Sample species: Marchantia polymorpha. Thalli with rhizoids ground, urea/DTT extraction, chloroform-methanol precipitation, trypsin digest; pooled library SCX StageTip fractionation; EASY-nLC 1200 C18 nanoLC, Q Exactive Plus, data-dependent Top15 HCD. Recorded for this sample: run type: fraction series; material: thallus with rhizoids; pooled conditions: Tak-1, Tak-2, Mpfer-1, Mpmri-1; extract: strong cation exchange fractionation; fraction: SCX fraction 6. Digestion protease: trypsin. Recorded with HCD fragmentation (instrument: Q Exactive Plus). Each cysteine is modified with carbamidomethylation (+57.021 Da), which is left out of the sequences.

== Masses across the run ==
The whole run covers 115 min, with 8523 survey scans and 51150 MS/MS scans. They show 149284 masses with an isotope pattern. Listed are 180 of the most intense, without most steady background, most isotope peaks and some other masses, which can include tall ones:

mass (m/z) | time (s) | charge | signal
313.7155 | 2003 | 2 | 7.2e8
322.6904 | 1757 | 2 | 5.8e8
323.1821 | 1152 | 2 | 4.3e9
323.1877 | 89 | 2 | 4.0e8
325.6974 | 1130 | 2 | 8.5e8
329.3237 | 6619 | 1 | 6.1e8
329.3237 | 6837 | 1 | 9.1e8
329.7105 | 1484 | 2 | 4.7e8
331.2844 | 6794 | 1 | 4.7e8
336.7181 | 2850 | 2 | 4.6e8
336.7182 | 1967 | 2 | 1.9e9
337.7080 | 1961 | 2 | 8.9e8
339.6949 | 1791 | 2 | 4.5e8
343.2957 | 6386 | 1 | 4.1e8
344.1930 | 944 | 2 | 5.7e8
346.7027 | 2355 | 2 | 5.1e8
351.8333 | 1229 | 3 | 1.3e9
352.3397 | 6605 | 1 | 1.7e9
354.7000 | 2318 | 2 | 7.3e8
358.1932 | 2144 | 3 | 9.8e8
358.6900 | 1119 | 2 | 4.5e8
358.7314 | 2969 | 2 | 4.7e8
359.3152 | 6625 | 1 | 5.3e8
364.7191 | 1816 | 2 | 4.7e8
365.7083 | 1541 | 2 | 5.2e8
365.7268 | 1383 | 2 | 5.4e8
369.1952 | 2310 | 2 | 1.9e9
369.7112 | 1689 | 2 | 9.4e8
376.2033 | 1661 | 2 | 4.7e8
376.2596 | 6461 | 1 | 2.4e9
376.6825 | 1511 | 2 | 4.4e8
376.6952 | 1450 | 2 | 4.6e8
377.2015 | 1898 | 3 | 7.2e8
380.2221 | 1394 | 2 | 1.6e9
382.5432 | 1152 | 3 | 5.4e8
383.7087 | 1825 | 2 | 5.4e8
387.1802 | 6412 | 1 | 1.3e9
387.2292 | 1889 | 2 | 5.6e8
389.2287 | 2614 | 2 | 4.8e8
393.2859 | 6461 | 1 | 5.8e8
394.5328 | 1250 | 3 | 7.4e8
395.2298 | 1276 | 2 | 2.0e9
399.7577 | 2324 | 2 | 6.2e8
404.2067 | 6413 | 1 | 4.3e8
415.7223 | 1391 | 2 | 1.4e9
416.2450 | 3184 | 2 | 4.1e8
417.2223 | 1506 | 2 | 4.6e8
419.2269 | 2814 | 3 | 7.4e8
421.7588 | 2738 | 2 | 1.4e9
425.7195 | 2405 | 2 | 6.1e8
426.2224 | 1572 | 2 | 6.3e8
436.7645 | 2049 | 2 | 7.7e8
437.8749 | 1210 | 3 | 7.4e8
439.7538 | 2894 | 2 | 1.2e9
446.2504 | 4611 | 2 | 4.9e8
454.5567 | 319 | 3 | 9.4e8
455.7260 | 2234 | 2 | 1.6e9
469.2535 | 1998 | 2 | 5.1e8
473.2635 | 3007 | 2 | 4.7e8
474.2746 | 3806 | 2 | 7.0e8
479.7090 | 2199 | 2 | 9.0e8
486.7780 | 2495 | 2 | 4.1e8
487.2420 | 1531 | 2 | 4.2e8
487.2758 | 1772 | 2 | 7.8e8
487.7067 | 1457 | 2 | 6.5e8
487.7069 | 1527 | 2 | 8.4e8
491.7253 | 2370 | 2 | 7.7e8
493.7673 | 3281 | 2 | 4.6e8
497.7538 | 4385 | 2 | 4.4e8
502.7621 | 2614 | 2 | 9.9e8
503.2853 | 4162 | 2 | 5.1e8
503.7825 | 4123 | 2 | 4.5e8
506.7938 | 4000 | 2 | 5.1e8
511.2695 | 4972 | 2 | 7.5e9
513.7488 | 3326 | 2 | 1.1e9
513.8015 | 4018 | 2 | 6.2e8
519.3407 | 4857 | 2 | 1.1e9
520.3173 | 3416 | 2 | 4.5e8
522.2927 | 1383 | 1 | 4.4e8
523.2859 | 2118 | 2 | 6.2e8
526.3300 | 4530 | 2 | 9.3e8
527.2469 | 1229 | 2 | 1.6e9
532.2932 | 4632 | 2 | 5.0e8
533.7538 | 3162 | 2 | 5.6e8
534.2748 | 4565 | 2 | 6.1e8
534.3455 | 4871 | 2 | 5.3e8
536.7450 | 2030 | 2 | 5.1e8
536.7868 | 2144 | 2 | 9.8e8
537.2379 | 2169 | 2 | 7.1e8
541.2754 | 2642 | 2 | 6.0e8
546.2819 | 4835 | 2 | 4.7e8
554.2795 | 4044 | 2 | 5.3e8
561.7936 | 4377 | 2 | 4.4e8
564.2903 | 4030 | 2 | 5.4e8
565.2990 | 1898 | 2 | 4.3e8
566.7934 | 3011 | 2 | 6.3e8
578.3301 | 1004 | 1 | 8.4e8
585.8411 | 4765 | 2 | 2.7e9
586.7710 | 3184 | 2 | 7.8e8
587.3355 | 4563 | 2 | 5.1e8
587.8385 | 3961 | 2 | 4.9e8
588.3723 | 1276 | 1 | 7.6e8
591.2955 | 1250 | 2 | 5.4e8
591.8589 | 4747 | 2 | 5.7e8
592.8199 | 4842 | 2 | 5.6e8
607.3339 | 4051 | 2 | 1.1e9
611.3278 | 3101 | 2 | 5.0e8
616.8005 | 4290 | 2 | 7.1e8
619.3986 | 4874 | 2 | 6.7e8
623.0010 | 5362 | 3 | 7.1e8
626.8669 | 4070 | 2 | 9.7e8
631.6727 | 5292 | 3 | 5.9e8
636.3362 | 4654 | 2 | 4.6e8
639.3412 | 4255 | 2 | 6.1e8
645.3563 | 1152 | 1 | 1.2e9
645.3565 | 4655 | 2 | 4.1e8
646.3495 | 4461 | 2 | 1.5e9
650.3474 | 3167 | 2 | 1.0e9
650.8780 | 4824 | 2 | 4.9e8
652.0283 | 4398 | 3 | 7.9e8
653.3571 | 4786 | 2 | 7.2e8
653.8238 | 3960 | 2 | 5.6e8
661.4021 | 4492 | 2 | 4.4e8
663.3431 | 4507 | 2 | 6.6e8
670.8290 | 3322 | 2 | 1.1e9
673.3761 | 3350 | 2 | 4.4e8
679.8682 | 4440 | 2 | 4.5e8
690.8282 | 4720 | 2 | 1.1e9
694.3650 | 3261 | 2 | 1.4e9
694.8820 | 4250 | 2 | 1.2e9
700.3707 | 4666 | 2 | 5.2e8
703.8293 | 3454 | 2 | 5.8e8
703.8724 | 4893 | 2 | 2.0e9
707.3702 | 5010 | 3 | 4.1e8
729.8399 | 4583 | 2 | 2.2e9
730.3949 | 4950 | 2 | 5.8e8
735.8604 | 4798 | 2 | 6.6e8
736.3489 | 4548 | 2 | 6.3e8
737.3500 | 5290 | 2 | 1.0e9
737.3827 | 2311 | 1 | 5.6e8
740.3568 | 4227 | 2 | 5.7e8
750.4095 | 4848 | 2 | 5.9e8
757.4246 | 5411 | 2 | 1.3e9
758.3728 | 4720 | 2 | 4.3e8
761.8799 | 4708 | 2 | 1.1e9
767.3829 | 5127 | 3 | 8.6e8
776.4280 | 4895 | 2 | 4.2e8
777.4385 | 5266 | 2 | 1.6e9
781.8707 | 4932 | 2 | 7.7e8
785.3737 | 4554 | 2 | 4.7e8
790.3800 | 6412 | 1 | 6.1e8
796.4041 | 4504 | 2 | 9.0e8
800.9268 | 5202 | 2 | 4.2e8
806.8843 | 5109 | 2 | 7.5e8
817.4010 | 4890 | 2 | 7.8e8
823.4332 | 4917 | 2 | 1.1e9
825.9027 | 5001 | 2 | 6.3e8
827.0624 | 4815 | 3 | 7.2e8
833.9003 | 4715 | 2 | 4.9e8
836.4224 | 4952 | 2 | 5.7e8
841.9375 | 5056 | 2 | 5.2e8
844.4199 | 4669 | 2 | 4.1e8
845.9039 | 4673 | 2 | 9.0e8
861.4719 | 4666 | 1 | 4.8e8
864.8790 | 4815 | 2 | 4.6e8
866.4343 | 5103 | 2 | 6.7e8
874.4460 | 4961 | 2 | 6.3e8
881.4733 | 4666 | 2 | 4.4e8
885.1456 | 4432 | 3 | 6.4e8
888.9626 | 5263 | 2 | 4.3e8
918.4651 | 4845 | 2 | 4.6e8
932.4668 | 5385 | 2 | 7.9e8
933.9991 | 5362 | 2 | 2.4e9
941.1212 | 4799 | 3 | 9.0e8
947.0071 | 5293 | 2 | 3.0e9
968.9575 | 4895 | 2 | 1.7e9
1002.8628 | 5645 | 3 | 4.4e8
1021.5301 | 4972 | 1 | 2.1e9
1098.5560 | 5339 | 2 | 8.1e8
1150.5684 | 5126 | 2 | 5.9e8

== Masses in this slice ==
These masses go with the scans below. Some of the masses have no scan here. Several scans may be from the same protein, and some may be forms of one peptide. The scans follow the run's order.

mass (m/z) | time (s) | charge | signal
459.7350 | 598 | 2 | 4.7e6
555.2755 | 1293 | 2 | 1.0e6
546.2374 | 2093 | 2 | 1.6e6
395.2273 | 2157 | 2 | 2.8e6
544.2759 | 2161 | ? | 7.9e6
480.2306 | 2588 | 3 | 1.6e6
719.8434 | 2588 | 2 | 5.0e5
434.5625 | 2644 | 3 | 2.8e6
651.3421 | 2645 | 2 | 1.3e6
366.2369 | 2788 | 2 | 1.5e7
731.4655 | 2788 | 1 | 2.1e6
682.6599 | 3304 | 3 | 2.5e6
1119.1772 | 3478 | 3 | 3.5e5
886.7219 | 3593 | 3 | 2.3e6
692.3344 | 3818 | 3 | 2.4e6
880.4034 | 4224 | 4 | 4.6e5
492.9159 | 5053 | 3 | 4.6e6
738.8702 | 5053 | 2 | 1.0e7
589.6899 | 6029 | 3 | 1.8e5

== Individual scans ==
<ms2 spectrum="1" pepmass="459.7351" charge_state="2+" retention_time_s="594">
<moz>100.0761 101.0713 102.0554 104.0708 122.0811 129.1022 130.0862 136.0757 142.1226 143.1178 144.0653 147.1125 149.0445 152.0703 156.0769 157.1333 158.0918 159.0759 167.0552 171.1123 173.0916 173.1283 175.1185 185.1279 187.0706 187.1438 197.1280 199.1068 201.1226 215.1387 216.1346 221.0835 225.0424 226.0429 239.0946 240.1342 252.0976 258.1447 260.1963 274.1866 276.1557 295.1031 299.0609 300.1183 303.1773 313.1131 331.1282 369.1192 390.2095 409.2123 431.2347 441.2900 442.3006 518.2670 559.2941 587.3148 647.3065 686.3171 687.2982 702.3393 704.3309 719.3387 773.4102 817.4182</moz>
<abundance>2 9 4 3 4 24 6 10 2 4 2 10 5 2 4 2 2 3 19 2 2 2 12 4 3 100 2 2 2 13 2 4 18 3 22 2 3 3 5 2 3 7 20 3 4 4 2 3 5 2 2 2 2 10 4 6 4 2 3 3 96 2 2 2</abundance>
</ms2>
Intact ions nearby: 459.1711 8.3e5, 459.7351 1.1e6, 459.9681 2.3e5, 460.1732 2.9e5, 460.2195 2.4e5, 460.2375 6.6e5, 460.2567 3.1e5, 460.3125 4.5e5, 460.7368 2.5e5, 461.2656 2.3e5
Ions assigned: y1 at 175.1185, y3 at 303.1773, y4 at 390.2095, y5 at 518.2670, y6 at 647.3065, y7 at 704.3309, y8 at 817.4182, y8++ at 409.2123, b2 at 215.1387, y1-NH3 at 158.0918, y7-H2O at 686.3171, y7-NH3 at 687.2982, b2-H2O at 197.1280, a2 at 187.1438, int(IG-CO) at 143.1178, int(GE-CO) at 159.0759, int(IG) at 171.1123, int(GE) at 187.0706, Imm-Q at 101.0713, Imm-E at 102.0554
Candidates, best first:
1. TIGEQSGAR [0.99]
Protein: UBX domain-containing protein (Mp_1g20270, A0AAF6AS76)

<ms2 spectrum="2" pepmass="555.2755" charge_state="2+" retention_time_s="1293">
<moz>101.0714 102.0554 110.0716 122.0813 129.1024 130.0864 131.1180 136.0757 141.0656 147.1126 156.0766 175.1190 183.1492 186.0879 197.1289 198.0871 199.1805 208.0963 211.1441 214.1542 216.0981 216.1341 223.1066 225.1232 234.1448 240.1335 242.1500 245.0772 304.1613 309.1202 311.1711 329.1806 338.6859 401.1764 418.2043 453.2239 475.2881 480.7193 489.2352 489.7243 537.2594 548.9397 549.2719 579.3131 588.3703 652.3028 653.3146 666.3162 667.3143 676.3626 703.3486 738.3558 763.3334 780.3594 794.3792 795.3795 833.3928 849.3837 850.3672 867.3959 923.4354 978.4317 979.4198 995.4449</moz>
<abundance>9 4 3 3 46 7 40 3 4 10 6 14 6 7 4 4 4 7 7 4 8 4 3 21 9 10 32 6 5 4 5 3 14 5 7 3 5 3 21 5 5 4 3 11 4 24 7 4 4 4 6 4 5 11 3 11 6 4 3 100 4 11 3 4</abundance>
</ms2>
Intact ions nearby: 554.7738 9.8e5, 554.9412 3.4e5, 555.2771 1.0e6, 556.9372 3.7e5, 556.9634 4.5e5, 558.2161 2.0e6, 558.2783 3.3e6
Ions assigned: y1 at 175.1190, y2 at 304.1613, y3 at 418.2043, y4 at 489.2352, y5 at 652.3028, y6 at 780.3594, y7 at 867.3959, y8 at 995.4449, b2 at 242.1500, b3 at 329.1806, y3-NH3 at 401.1764, y6-NH3 at 763.3334, y7-H2O at 849.3837, y7-NH3 at 850.3672, y8-NH3 at 978.4317, y8-NH3++ at 489.7243, b2-NH3 at 225.1232, b3-H2O at 311.1711, a2 at 214.1542, int(AN) at 186.0879, int(QS-H2O) at 198.0871, int(QS) at 216.0981, Imm-Q at 101.0714, Imm-E at 102.0554, Imm-Y at 136.0757
Candidates, best first:
1. LQSQYANER via the M+1 peak [0.99]
Protein: Uncharacterized protein (AXG93_402s1480, A0A176WEN6)

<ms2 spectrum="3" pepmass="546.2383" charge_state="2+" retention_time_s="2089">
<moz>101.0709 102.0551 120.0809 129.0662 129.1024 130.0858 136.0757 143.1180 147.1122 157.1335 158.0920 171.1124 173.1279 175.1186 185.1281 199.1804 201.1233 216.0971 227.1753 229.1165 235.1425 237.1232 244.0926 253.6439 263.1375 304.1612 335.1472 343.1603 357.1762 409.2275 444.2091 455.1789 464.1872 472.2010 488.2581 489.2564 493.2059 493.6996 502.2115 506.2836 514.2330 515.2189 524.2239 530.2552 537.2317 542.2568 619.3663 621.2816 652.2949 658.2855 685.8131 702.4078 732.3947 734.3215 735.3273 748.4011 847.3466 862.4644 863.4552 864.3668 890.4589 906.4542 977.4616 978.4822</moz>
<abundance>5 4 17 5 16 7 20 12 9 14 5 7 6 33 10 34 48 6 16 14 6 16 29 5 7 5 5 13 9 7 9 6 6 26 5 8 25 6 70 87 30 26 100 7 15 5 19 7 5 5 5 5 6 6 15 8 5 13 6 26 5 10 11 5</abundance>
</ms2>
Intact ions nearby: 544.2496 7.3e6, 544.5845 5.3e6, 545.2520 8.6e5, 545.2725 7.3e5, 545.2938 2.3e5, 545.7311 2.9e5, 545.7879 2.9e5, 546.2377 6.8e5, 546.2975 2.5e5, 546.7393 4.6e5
Ions assigned: none made
Candidates, best first: unidentified
A peptide near this m/z would explain some peaks: DINELPPHR (2+), giving y1 at 175.1186, b2 at 229.1165, b3 at 343.1603, y3 at 409.2275, b4 at 472.2010, y4 at 506.2836, y5 at 619.3663

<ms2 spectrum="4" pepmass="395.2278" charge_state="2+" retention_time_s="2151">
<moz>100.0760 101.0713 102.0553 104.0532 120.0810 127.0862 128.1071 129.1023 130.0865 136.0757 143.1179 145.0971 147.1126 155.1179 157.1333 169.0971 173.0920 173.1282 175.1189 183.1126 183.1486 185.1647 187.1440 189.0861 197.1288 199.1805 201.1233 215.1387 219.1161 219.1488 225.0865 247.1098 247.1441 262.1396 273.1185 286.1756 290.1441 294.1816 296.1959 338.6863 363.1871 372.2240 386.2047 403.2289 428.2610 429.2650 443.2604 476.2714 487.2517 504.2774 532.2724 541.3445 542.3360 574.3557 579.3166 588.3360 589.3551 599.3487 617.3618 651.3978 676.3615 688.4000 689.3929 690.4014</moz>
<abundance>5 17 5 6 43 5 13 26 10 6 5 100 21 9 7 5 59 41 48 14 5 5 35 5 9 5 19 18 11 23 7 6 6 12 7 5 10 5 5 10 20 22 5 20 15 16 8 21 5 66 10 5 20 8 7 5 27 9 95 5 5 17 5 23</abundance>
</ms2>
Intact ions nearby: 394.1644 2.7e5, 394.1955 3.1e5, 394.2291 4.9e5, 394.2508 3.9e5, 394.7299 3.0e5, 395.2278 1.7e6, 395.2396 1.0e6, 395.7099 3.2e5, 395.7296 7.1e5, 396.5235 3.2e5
Ions assigned: y1 at 175.1189, y2 at 290.1441, y3 at 403.2289, y4 at 504.2774, y5 at 617.3618, y6 at 688.4000, b2 at 173.0920, b3 at 286.1756, y2-NH3 at 273.1185, y3-NH3 at 386.2047, y4-NH3 at 487.2517, y5-H2O at 599.3487, a2 at 145.0971, int(LT-CO) at 187.1440, int(LT-H2O) at 197.1288, int(LT) at 215.1387
Candidates, best first:
1. TALTLDR [0.95]
Protein: Uncharacterized protein (AXG93_3017s1310, A0A176WGK5)

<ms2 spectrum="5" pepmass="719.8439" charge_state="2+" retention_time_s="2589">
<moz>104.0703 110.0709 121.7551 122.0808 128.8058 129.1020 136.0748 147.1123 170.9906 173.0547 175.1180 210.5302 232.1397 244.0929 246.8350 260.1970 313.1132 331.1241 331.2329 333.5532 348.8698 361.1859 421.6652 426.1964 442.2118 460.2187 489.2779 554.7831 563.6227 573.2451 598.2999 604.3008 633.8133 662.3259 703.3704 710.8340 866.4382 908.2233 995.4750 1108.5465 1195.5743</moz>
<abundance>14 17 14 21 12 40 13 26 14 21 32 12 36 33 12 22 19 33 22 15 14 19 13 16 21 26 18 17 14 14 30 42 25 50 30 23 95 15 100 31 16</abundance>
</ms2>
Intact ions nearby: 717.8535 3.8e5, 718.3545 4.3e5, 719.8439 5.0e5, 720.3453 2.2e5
Ions assigned: y1 at 175.1180, y2 at 232.1397, y3 at 361.1859, y4 at 489.2779, y5 at 604.3008, y6 at 703.3704, y7 at 866.4382, y8 at 995.4750, y9 at 1108.5465, y9++ at 554.7831, y10 at 1195.5743, y10++ at 598.2999, y11++ at 633.8133, y12++ at 662.3259, b2 at 173.0547, b3 at 244.0929, b4 at 331.1241, b6 at 573.2451, b4-H2O at 313.1132, b5-H2O at 426.1964, parent-H2O++ at 710.8340, Imm-Y at 136.0748
Candidates, best first:
1. DGASLEYVDKEGR [0.99]
Protein: RING-type domain-containing protein (AXG93_2886s1060, A0A176WPE5)

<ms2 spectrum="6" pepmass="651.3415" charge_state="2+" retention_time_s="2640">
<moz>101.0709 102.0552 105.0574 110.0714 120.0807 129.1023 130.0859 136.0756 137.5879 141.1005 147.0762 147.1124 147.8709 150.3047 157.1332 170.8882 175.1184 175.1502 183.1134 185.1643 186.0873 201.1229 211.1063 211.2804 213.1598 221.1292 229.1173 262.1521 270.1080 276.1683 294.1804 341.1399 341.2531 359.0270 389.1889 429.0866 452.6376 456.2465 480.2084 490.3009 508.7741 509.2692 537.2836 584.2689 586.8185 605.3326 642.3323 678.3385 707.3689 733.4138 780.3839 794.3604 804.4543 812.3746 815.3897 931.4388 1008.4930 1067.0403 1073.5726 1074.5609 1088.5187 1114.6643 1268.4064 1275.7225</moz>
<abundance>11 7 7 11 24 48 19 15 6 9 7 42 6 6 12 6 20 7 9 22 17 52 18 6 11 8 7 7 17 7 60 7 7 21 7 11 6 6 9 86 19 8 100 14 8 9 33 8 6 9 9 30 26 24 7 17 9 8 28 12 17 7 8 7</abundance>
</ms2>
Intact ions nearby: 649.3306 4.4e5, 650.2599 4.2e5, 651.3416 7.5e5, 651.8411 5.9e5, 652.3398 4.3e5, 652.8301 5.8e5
Ions assigned: y1 at 147.1124, y2 at 294.1804, y4 at 490.3009, y5 at 605.3326, y6 at 733.4138, y7 at 804.4543, y9++ at 508.7741, y10 at 1073.5726, y10++ at 537.2836, y11++ at 586.8185, b2 at 229.1173, b8 at 812.3746, b10 at 1008.4930, y1-H2O at 129.1023, y1-NH3 at 130.0859, y2-H2O at 276.1683, b2-H2O at 211.1063, b5-H2O at 480.2084, b8-H2O at 794.3604, a1 at 102.0552, a2 at 201.1229, parent-H2O++ at 642.3323, int(GPD) at 270.1080, Imm-F at 120.0807
Candidates, best first:
1. EVGPDAKDPVFK [0.99]
Protein: C2 domain-containing protein (Mp_1g00850, A0AAF6AK36)

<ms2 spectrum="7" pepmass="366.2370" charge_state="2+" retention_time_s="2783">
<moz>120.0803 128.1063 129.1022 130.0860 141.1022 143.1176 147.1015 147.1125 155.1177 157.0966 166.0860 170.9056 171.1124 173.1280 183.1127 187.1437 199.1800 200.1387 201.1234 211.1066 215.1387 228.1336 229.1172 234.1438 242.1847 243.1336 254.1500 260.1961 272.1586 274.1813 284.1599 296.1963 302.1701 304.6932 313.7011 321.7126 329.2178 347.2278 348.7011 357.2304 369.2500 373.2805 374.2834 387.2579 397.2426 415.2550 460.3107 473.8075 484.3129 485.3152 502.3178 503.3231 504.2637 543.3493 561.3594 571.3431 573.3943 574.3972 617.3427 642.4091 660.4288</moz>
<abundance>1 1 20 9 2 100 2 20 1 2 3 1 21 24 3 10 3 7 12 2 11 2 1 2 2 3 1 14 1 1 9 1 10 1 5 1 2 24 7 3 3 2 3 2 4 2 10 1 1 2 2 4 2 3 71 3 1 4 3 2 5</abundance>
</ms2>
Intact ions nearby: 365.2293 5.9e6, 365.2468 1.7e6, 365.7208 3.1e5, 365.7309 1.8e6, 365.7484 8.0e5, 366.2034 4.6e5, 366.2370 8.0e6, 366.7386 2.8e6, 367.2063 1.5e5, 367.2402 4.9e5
Ions assigned: y1 at 147.1125, y2 at 260.1961, y3 at 347.2278, y4 at 460.3107, y5 at 561.3594, y6 at 660.4288, b2 at 171.1124, b3 at 272.1586, y1-H2O at 129.1022, y1-NH3 at 130.0860, y2-H2O at 242.1847, y3-H2O at 329.2178, y5-H2O at 543.3493, y6-H2O++ at 321.7126, b3-H2O at 254.1500, a2 at 143.1176, parent-H2O++ at 357.2304, int(VT-CO) at 173.1280, int(VT-H2O) at 183.1127, int(TL-CO) at 187.1437, int(VT) at 201.1234, int(TL) at 215.1387, int(TLS-H2O) at 284.1599, int(TLS) at 302.1701, int(TLSL) at 415.2550
Candidates, best first:
1. AVTLSLK [0.99]
Protein: UBX domain-containing protein (Mp_1g20270, A0AAF6AS76)

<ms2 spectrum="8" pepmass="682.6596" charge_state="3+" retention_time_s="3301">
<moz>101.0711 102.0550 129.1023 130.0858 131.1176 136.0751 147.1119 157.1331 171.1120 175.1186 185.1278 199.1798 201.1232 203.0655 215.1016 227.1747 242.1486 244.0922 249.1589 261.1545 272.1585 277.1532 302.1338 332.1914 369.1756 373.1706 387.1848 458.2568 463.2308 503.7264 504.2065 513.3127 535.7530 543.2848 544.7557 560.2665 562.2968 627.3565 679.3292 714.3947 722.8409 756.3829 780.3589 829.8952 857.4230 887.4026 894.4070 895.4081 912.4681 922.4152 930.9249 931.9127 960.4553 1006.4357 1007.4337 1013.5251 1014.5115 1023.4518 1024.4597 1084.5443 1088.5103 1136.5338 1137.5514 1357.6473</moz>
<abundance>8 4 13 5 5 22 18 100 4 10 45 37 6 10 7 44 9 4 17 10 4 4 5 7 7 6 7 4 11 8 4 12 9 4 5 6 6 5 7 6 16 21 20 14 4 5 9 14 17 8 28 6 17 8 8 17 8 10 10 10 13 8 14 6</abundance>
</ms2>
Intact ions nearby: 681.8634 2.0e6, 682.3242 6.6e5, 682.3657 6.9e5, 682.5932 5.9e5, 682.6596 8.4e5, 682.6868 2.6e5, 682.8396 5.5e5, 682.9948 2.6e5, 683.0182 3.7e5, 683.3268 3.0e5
Ions assigned: y1 at 147.1119, y2 at 261.1545, y3 at 332.1914, y4 at 463.2308, y5 at 562.2968, y7 at 756.3829, y9 at 912.4681, y10 at 1013.5251, y11 at 1084.5443, y14 at 1357.6473, y14++ at 679.3292, y15++ at 722.8409, y16++ at 780.3589, y17++ at 829.8952, y18++ at 887.4026, y19++ at 930.9249, b2 at 185.1278, b3 at 272.1585, b4 at 387.1848, y1-H2O at 129.1023, y1-NH3 at 130.0858, y19-NH3++ at 922.4152, b4-H2O at 369.1756, a2 at 157.1331, int(IS) at 201.1232, int(SD) at 203.0655, int(DV) at 215.1016, int(SDV) at 302.1338, Imm-E at 102.0550
Candidates, best first:
1. AISDVDSGSEATGVGHVMANK via the M+1 peak [0.99]
Protein: C2 domain-containing protein (Mp_1g00850, A0AAF6AK36)

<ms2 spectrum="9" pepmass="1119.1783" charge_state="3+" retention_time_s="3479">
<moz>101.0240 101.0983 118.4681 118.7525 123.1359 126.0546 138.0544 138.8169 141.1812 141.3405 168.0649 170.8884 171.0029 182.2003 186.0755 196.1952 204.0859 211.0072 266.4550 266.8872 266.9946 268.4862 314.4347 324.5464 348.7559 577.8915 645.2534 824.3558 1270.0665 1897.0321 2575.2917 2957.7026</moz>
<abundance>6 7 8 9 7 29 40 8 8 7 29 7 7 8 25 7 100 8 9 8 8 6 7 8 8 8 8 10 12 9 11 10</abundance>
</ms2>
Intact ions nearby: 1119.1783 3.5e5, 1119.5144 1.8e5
Ions assigned: none made
Candidates, best first: unassigned

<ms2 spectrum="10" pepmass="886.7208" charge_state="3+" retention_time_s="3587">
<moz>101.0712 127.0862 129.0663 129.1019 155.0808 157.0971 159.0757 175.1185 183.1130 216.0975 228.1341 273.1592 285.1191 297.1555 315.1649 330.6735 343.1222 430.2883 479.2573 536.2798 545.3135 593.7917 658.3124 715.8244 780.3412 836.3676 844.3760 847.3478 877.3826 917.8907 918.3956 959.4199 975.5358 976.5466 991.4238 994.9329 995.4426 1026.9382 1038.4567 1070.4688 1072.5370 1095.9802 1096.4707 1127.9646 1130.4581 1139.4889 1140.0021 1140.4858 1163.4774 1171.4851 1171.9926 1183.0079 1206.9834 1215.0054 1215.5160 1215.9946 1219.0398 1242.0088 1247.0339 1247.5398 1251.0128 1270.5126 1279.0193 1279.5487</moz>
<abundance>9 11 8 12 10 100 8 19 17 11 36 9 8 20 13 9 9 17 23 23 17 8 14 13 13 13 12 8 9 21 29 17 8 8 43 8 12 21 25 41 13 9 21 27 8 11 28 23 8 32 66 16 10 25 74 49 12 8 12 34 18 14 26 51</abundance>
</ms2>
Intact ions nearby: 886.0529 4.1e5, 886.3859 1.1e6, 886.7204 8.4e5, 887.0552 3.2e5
Ions assigned: y1 at 175.1185, y3 at 430.2883, y4 at 545.3135, y4++ at 273.1592, y5++ at 330.6735, y8++ at 479.2573, y9++ at 536.2798, y10++ at 593.7917, y11++ at 658.3124, y12++ at 715.8244, y13++ at 780.3412, y14++ at 844.3760, y15++ at 917.8907, y16++ at 991.4238, y17++ at 1026.9382, y18++ at 1070.4688, y19++ at 1127.9646, y20++ at 1171.4851, y21++ at 1215.0054, y23++ at 1279.0193, b2 at 157.0971, b3 at 228.1341, b4 at 315.1649, y18-CH4SO++ at 1038.4567, y19-CH4SO++ at 1095.9802, y20-CH4SO++ at 1139.4889, y21-CH4SO++ at 1183.0079, y22-NH3++ at 1242.0088, y23-CH4SO++ at 1247.0339, y23-NH3++ at 1270.5126, b4-H2O at 297.1555, a2 at 129.1019, int(GA) at 129.0663, int(AS) at 159.0757, int(GAS) at 216.0975, Imm-Q at 101.0712, y15++ iso1 at 918.3956, y20++ iso1 at 1171.9926, y21++ iso1 at 1215.5160, y23-CH4SO++ iso1 at 1247.5398
Candidates, best first:
1. VGASSDSAFM[+15.9949]QEDEDNPSIDDVRR via the M+2 peak [0.99]
Protein: UBX domain-containing protein (Mp_1g20270, A0AAF6AS76)

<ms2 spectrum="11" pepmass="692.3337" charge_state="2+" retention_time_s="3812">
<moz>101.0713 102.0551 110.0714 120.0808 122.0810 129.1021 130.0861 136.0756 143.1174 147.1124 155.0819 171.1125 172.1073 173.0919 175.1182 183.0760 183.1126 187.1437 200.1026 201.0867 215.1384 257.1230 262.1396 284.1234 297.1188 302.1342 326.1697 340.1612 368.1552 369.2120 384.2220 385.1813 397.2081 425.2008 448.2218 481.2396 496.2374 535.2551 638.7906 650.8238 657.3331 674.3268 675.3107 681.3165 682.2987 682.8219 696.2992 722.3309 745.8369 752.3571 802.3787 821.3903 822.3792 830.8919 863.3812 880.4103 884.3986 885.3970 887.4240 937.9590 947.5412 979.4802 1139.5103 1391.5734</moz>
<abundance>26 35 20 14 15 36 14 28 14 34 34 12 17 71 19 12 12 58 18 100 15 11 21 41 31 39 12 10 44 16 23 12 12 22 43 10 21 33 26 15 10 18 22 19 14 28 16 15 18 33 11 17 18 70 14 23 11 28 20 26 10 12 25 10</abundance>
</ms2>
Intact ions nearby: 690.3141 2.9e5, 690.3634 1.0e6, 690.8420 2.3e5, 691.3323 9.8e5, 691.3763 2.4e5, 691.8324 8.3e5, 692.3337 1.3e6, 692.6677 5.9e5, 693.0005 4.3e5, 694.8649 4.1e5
Ions assigned: none made
Candidates, best first: no peptide assigned
A peptide near this m/z would explain some peaks: AETIGLVDHCVQAGQAYDK (3+), giving y1 at 147.1124, b2 at 201.0867, y2 at 262.1396, b3 at 302.1342, y3 at 425.2008, y4 at 496.2374, y6 at 681.3165, y7 at 752.3571, y8 at 880.4103, y9 at 979.4802, y10 at 1139.5103

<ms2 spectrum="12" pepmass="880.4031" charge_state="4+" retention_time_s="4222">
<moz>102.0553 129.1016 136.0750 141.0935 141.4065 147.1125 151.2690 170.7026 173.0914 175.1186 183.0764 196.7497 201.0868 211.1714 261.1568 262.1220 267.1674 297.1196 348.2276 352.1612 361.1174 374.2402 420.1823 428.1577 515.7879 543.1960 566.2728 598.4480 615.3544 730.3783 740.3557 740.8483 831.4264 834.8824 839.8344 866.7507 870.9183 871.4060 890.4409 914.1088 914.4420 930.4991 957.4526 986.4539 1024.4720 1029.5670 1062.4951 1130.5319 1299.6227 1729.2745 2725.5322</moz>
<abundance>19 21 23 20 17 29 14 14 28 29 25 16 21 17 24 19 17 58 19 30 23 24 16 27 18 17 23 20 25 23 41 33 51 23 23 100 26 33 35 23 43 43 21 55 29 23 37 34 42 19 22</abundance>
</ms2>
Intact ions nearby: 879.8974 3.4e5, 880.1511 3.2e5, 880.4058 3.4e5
Ions assigned: y1 at 147.1125, y6 at 615.3544, y7 at 730.3783, y8 at 831.4264, y9 at 930.4991, y10 at 1029.5670, y22++ at 1130.5319, y26++ at 1299.6227, y26+++ at 866.7507, y27+++ at 890.4409, y28+++ at 914.1088, y31+++ at 1024.4720, b2 at 201.0868, y1-H2O at 129.1016, b2-H2O at 183.0764, b4-H2O at 297.1196, b5-H2O at 428.1577, a1 at 102.0553, a2 at 173.0914, int(GGMD) at 361.1174, y28+++ iso1 at 914.4420
Candidates, best first:
1. EAGGMDSEAAPAAVHSGGDTMDTSEIVVTDAGPSRK via the M+2 peak [0.90]
Protein: Uncharacterized protein (AXG93_2018s1510, A0A176WDJ8)

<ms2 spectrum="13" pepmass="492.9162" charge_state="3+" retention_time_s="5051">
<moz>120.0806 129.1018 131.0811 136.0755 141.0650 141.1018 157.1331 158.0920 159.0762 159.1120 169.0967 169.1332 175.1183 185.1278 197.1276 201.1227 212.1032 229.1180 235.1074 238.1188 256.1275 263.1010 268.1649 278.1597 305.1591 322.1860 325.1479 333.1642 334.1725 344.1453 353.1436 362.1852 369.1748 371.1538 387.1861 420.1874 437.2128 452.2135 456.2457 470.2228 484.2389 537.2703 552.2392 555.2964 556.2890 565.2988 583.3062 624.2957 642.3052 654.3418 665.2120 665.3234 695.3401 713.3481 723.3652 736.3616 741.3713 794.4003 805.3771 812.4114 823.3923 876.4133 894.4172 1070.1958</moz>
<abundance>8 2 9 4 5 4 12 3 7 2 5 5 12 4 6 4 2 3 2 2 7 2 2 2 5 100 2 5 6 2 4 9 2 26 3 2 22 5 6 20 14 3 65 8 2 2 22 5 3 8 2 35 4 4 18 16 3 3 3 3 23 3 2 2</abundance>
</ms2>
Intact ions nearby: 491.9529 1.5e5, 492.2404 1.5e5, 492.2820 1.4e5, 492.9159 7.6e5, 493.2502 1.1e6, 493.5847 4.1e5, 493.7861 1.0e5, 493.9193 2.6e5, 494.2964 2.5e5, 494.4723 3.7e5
Ions assigned: y1 at 175.1183, y2 at 322.1860, y3 at 437.2128, y4 at 552.2392, y5 at 665.3234, y5++ at 333.1642, y6 at 736.3616, y7 at 823.3923, b2 at 197.1276, b3 at 268.1649, b5 at 470.2228, b6 at 583.3062, b7 at 654.3418, b8 at 741.3713, b9 at 812.4114, y1-NH3 at 158.0920, y2-NH3 at 305.1591, y3-NH3 at 420.1874, y7-H2O at 805.3771, y8-H2O at 876.4133, b5-H2O at 452.2135, b6-H2O at 565.2988, b8-H2O at 723.3652, b9-H2O at 794.4003, a2 at 169.1332, int(AS-CO) at 131.0811, int(AS-H2O) at 141.0650, int(PA-CO) at 141.1018, int(IA-CO) at 157.1331, int(AS) at 159.0762, int(PA) at 169.0967, int(IA) at 185.1278, int(DI-CO) at 201.1227, int(DI) at 229.1180, int(DF-CO) at 235.1074, int(PAS-H2O) at 238.1188, int(PAS) at 256.1275, int(DF) at 263.1010, int(IDD) at 344.1453, int(PASD) at 371.1538, int(ASDI) at 387.1861, int(PASDI) at 484.2389, Imm-F at 120.0806
Candidates, best first:
1. VPASDIASAIDDFR [0.99]
Protein: RCK N-terminal domain-containing protein (MARPO_0055s0072, A0A2R6WVD4)

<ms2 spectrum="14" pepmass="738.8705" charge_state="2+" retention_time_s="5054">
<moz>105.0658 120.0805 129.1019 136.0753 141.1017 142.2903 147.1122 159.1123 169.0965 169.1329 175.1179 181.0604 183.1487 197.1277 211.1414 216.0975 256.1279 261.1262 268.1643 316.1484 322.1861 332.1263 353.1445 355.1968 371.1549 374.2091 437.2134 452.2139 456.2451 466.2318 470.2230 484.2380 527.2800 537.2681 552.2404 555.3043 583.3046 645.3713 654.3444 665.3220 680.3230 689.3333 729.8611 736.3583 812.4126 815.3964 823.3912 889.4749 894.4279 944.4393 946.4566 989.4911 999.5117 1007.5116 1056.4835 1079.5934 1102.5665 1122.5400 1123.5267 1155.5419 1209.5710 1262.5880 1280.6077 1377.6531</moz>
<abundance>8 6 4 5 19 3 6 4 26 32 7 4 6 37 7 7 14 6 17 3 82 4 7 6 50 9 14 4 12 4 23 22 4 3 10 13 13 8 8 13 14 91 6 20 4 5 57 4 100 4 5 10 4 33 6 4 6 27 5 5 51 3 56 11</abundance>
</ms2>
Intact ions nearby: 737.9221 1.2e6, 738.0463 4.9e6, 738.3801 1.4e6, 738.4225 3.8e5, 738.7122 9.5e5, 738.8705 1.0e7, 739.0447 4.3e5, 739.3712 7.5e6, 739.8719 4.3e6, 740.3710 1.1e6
The same neutral mass as scan 13, at another charge and at about the same time. The peaks in common include that scan's b9, y1, y2, y3, y4, y5, y6 and y7.
Ions assigned: y1 at 175.1179, y2 at 322.1861, y3 at 437.2134, y4 at 552.2404, y5 at 665.3220, y6 at 736.3583, y7 at 823.3912, y8 at 894.4279, y9 at 1007.5116, y10 at 1122.5400, y11 at 1209.5710, y12 at 1280.6077, y13 at 1377.6531, y13++ at 689.3333, b2 at 197.1277, b3 at 268.1643, b4 at 355.1968, b5 at 470.2230, b6 at 583.3046, b7 at 654.3444, b9 at 812.4126, b12 at 1155.5419, y12-H2O at 1262.5880, y13-H2O++ at 680.3230, b5-H2O at 452.2139, a2 at 169.1329, parent-H2O++ at 729.8611, int(PA-CO) at 141.1017, int(PA) at 169.0965, int(PAS) at 256.1279, int(SDI) at 316.1484, int(PASD) at 371.1549, int(PASDI) at 484.2380, Imm-F at 120.0805
Candidates, best first:
1. VPASDIASAIDDFR [0.99]
Protein: RCK N-terminal domain-containing protein (MARPO_0055s0072, A0A2R6WVD4)

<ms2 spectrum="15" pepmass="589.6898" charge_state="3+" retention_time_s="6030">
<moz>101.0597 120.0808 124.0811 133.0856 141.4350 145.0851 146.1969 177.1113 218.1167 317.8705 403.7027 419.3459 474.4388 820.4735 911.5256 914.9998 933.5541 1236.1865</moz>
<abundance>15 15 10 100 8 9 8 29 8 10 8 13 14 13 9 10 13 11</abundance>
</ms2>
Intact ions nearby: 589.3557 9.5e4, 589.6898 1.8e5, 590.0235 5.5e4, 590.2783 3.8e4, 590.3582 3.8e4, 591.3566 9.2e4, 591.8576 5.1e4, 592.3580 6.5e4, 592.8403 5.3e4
Ions assigned: none made
Candidates, best first: not identified

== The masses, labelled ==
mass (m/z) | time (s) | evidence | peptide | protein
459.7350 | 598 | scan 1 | TIGEQSGAR | UBX domain-containing protein (A0AAF6AS76)
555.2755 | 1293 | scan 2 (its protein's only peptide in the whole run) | LQSQYANER via the M+1 peak | Uncharacterized protein (A0A176WEN6) (rests on one peptide)
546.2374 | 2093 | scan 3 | no label | -
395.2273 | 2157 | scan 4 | TALTLDR | Uncharacterized protein (A0A176WGK5)
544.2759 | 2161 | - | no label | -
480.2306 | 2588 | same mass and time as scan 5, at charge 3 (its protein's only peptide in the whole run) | DGASLEYVDKEGR | RING-type domain-containing protein (A0A176WPE5) (rests on one peptide)
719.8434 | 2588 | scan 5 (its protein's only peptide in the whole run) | DGASLEYVDKEGR | RING-type domain-containing protein (A0A176WPE5) (rests on one peptide)
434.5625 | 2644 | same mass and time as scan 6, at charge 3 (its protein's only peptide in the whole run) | EVGPDAKDPVFK | C2 domain-containing protein (A0AAF6AK36) (rests on one peptide)
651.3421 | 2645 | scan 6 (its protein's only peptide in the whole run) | EVGPDAKDPVFK | C2 domain-containing protein (A0AAF6AK36) (rests on one peptide)
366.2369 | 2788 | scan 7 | AVTLSLK | UBX domain-containing protein (A0AAF6AS76)
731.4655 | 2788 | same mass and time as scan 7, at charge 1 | AVTLSLK | UBX domain-containing protein (A0AAF6AS76)
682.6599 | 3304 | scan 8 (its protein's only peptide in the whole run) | AISDVDSGSEATGVGHVMANK via the M+1 peak | C2 domain-containing protein (A0AAF6AK36) (rests on one peptide)
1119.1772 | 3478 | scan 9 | no label | -
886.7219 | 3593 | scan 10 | VGASSDSAFM[+15.9949]QEDEDNPSIDDVRR via the M+2 peak | UBX domain-containing protein (A0AAF6AS76)
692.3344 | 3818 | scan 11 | no label | -
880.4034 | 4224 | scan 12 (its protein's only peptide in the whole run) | EAGGMDSEAAPAAVHSGGDTMDTSEIVVTDAGPSRK via the M+2 peak | Uncharacterized protein (A0A176WDJ8) (rests on one peptide)
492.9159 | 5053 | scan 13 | VPASDIASAIDDFR | RCK N-terminal domain-containing protein (A0A2R6WVD4)
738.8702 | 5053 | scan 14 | VPASDIASAIDDFR | RCK N-terminal domain-containing protein (A0A2R6WVD4)
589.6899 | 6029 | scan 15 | no label | -

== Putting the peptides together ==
- Scans 1, 7 and 10: 3 peptides of UBX domain-containing protein (Mp_1g20270, A0AAF6AS76). These scans cover residues 164-170, 347-355 and 463-486 of its 859 residues.
- Scans 6 and 8: 2 peptides of C2 domain-containing protein (Mp_1g00850, A0AAF6AK36). These scans cover residues 60-71 and 273-293 of its 672 residues.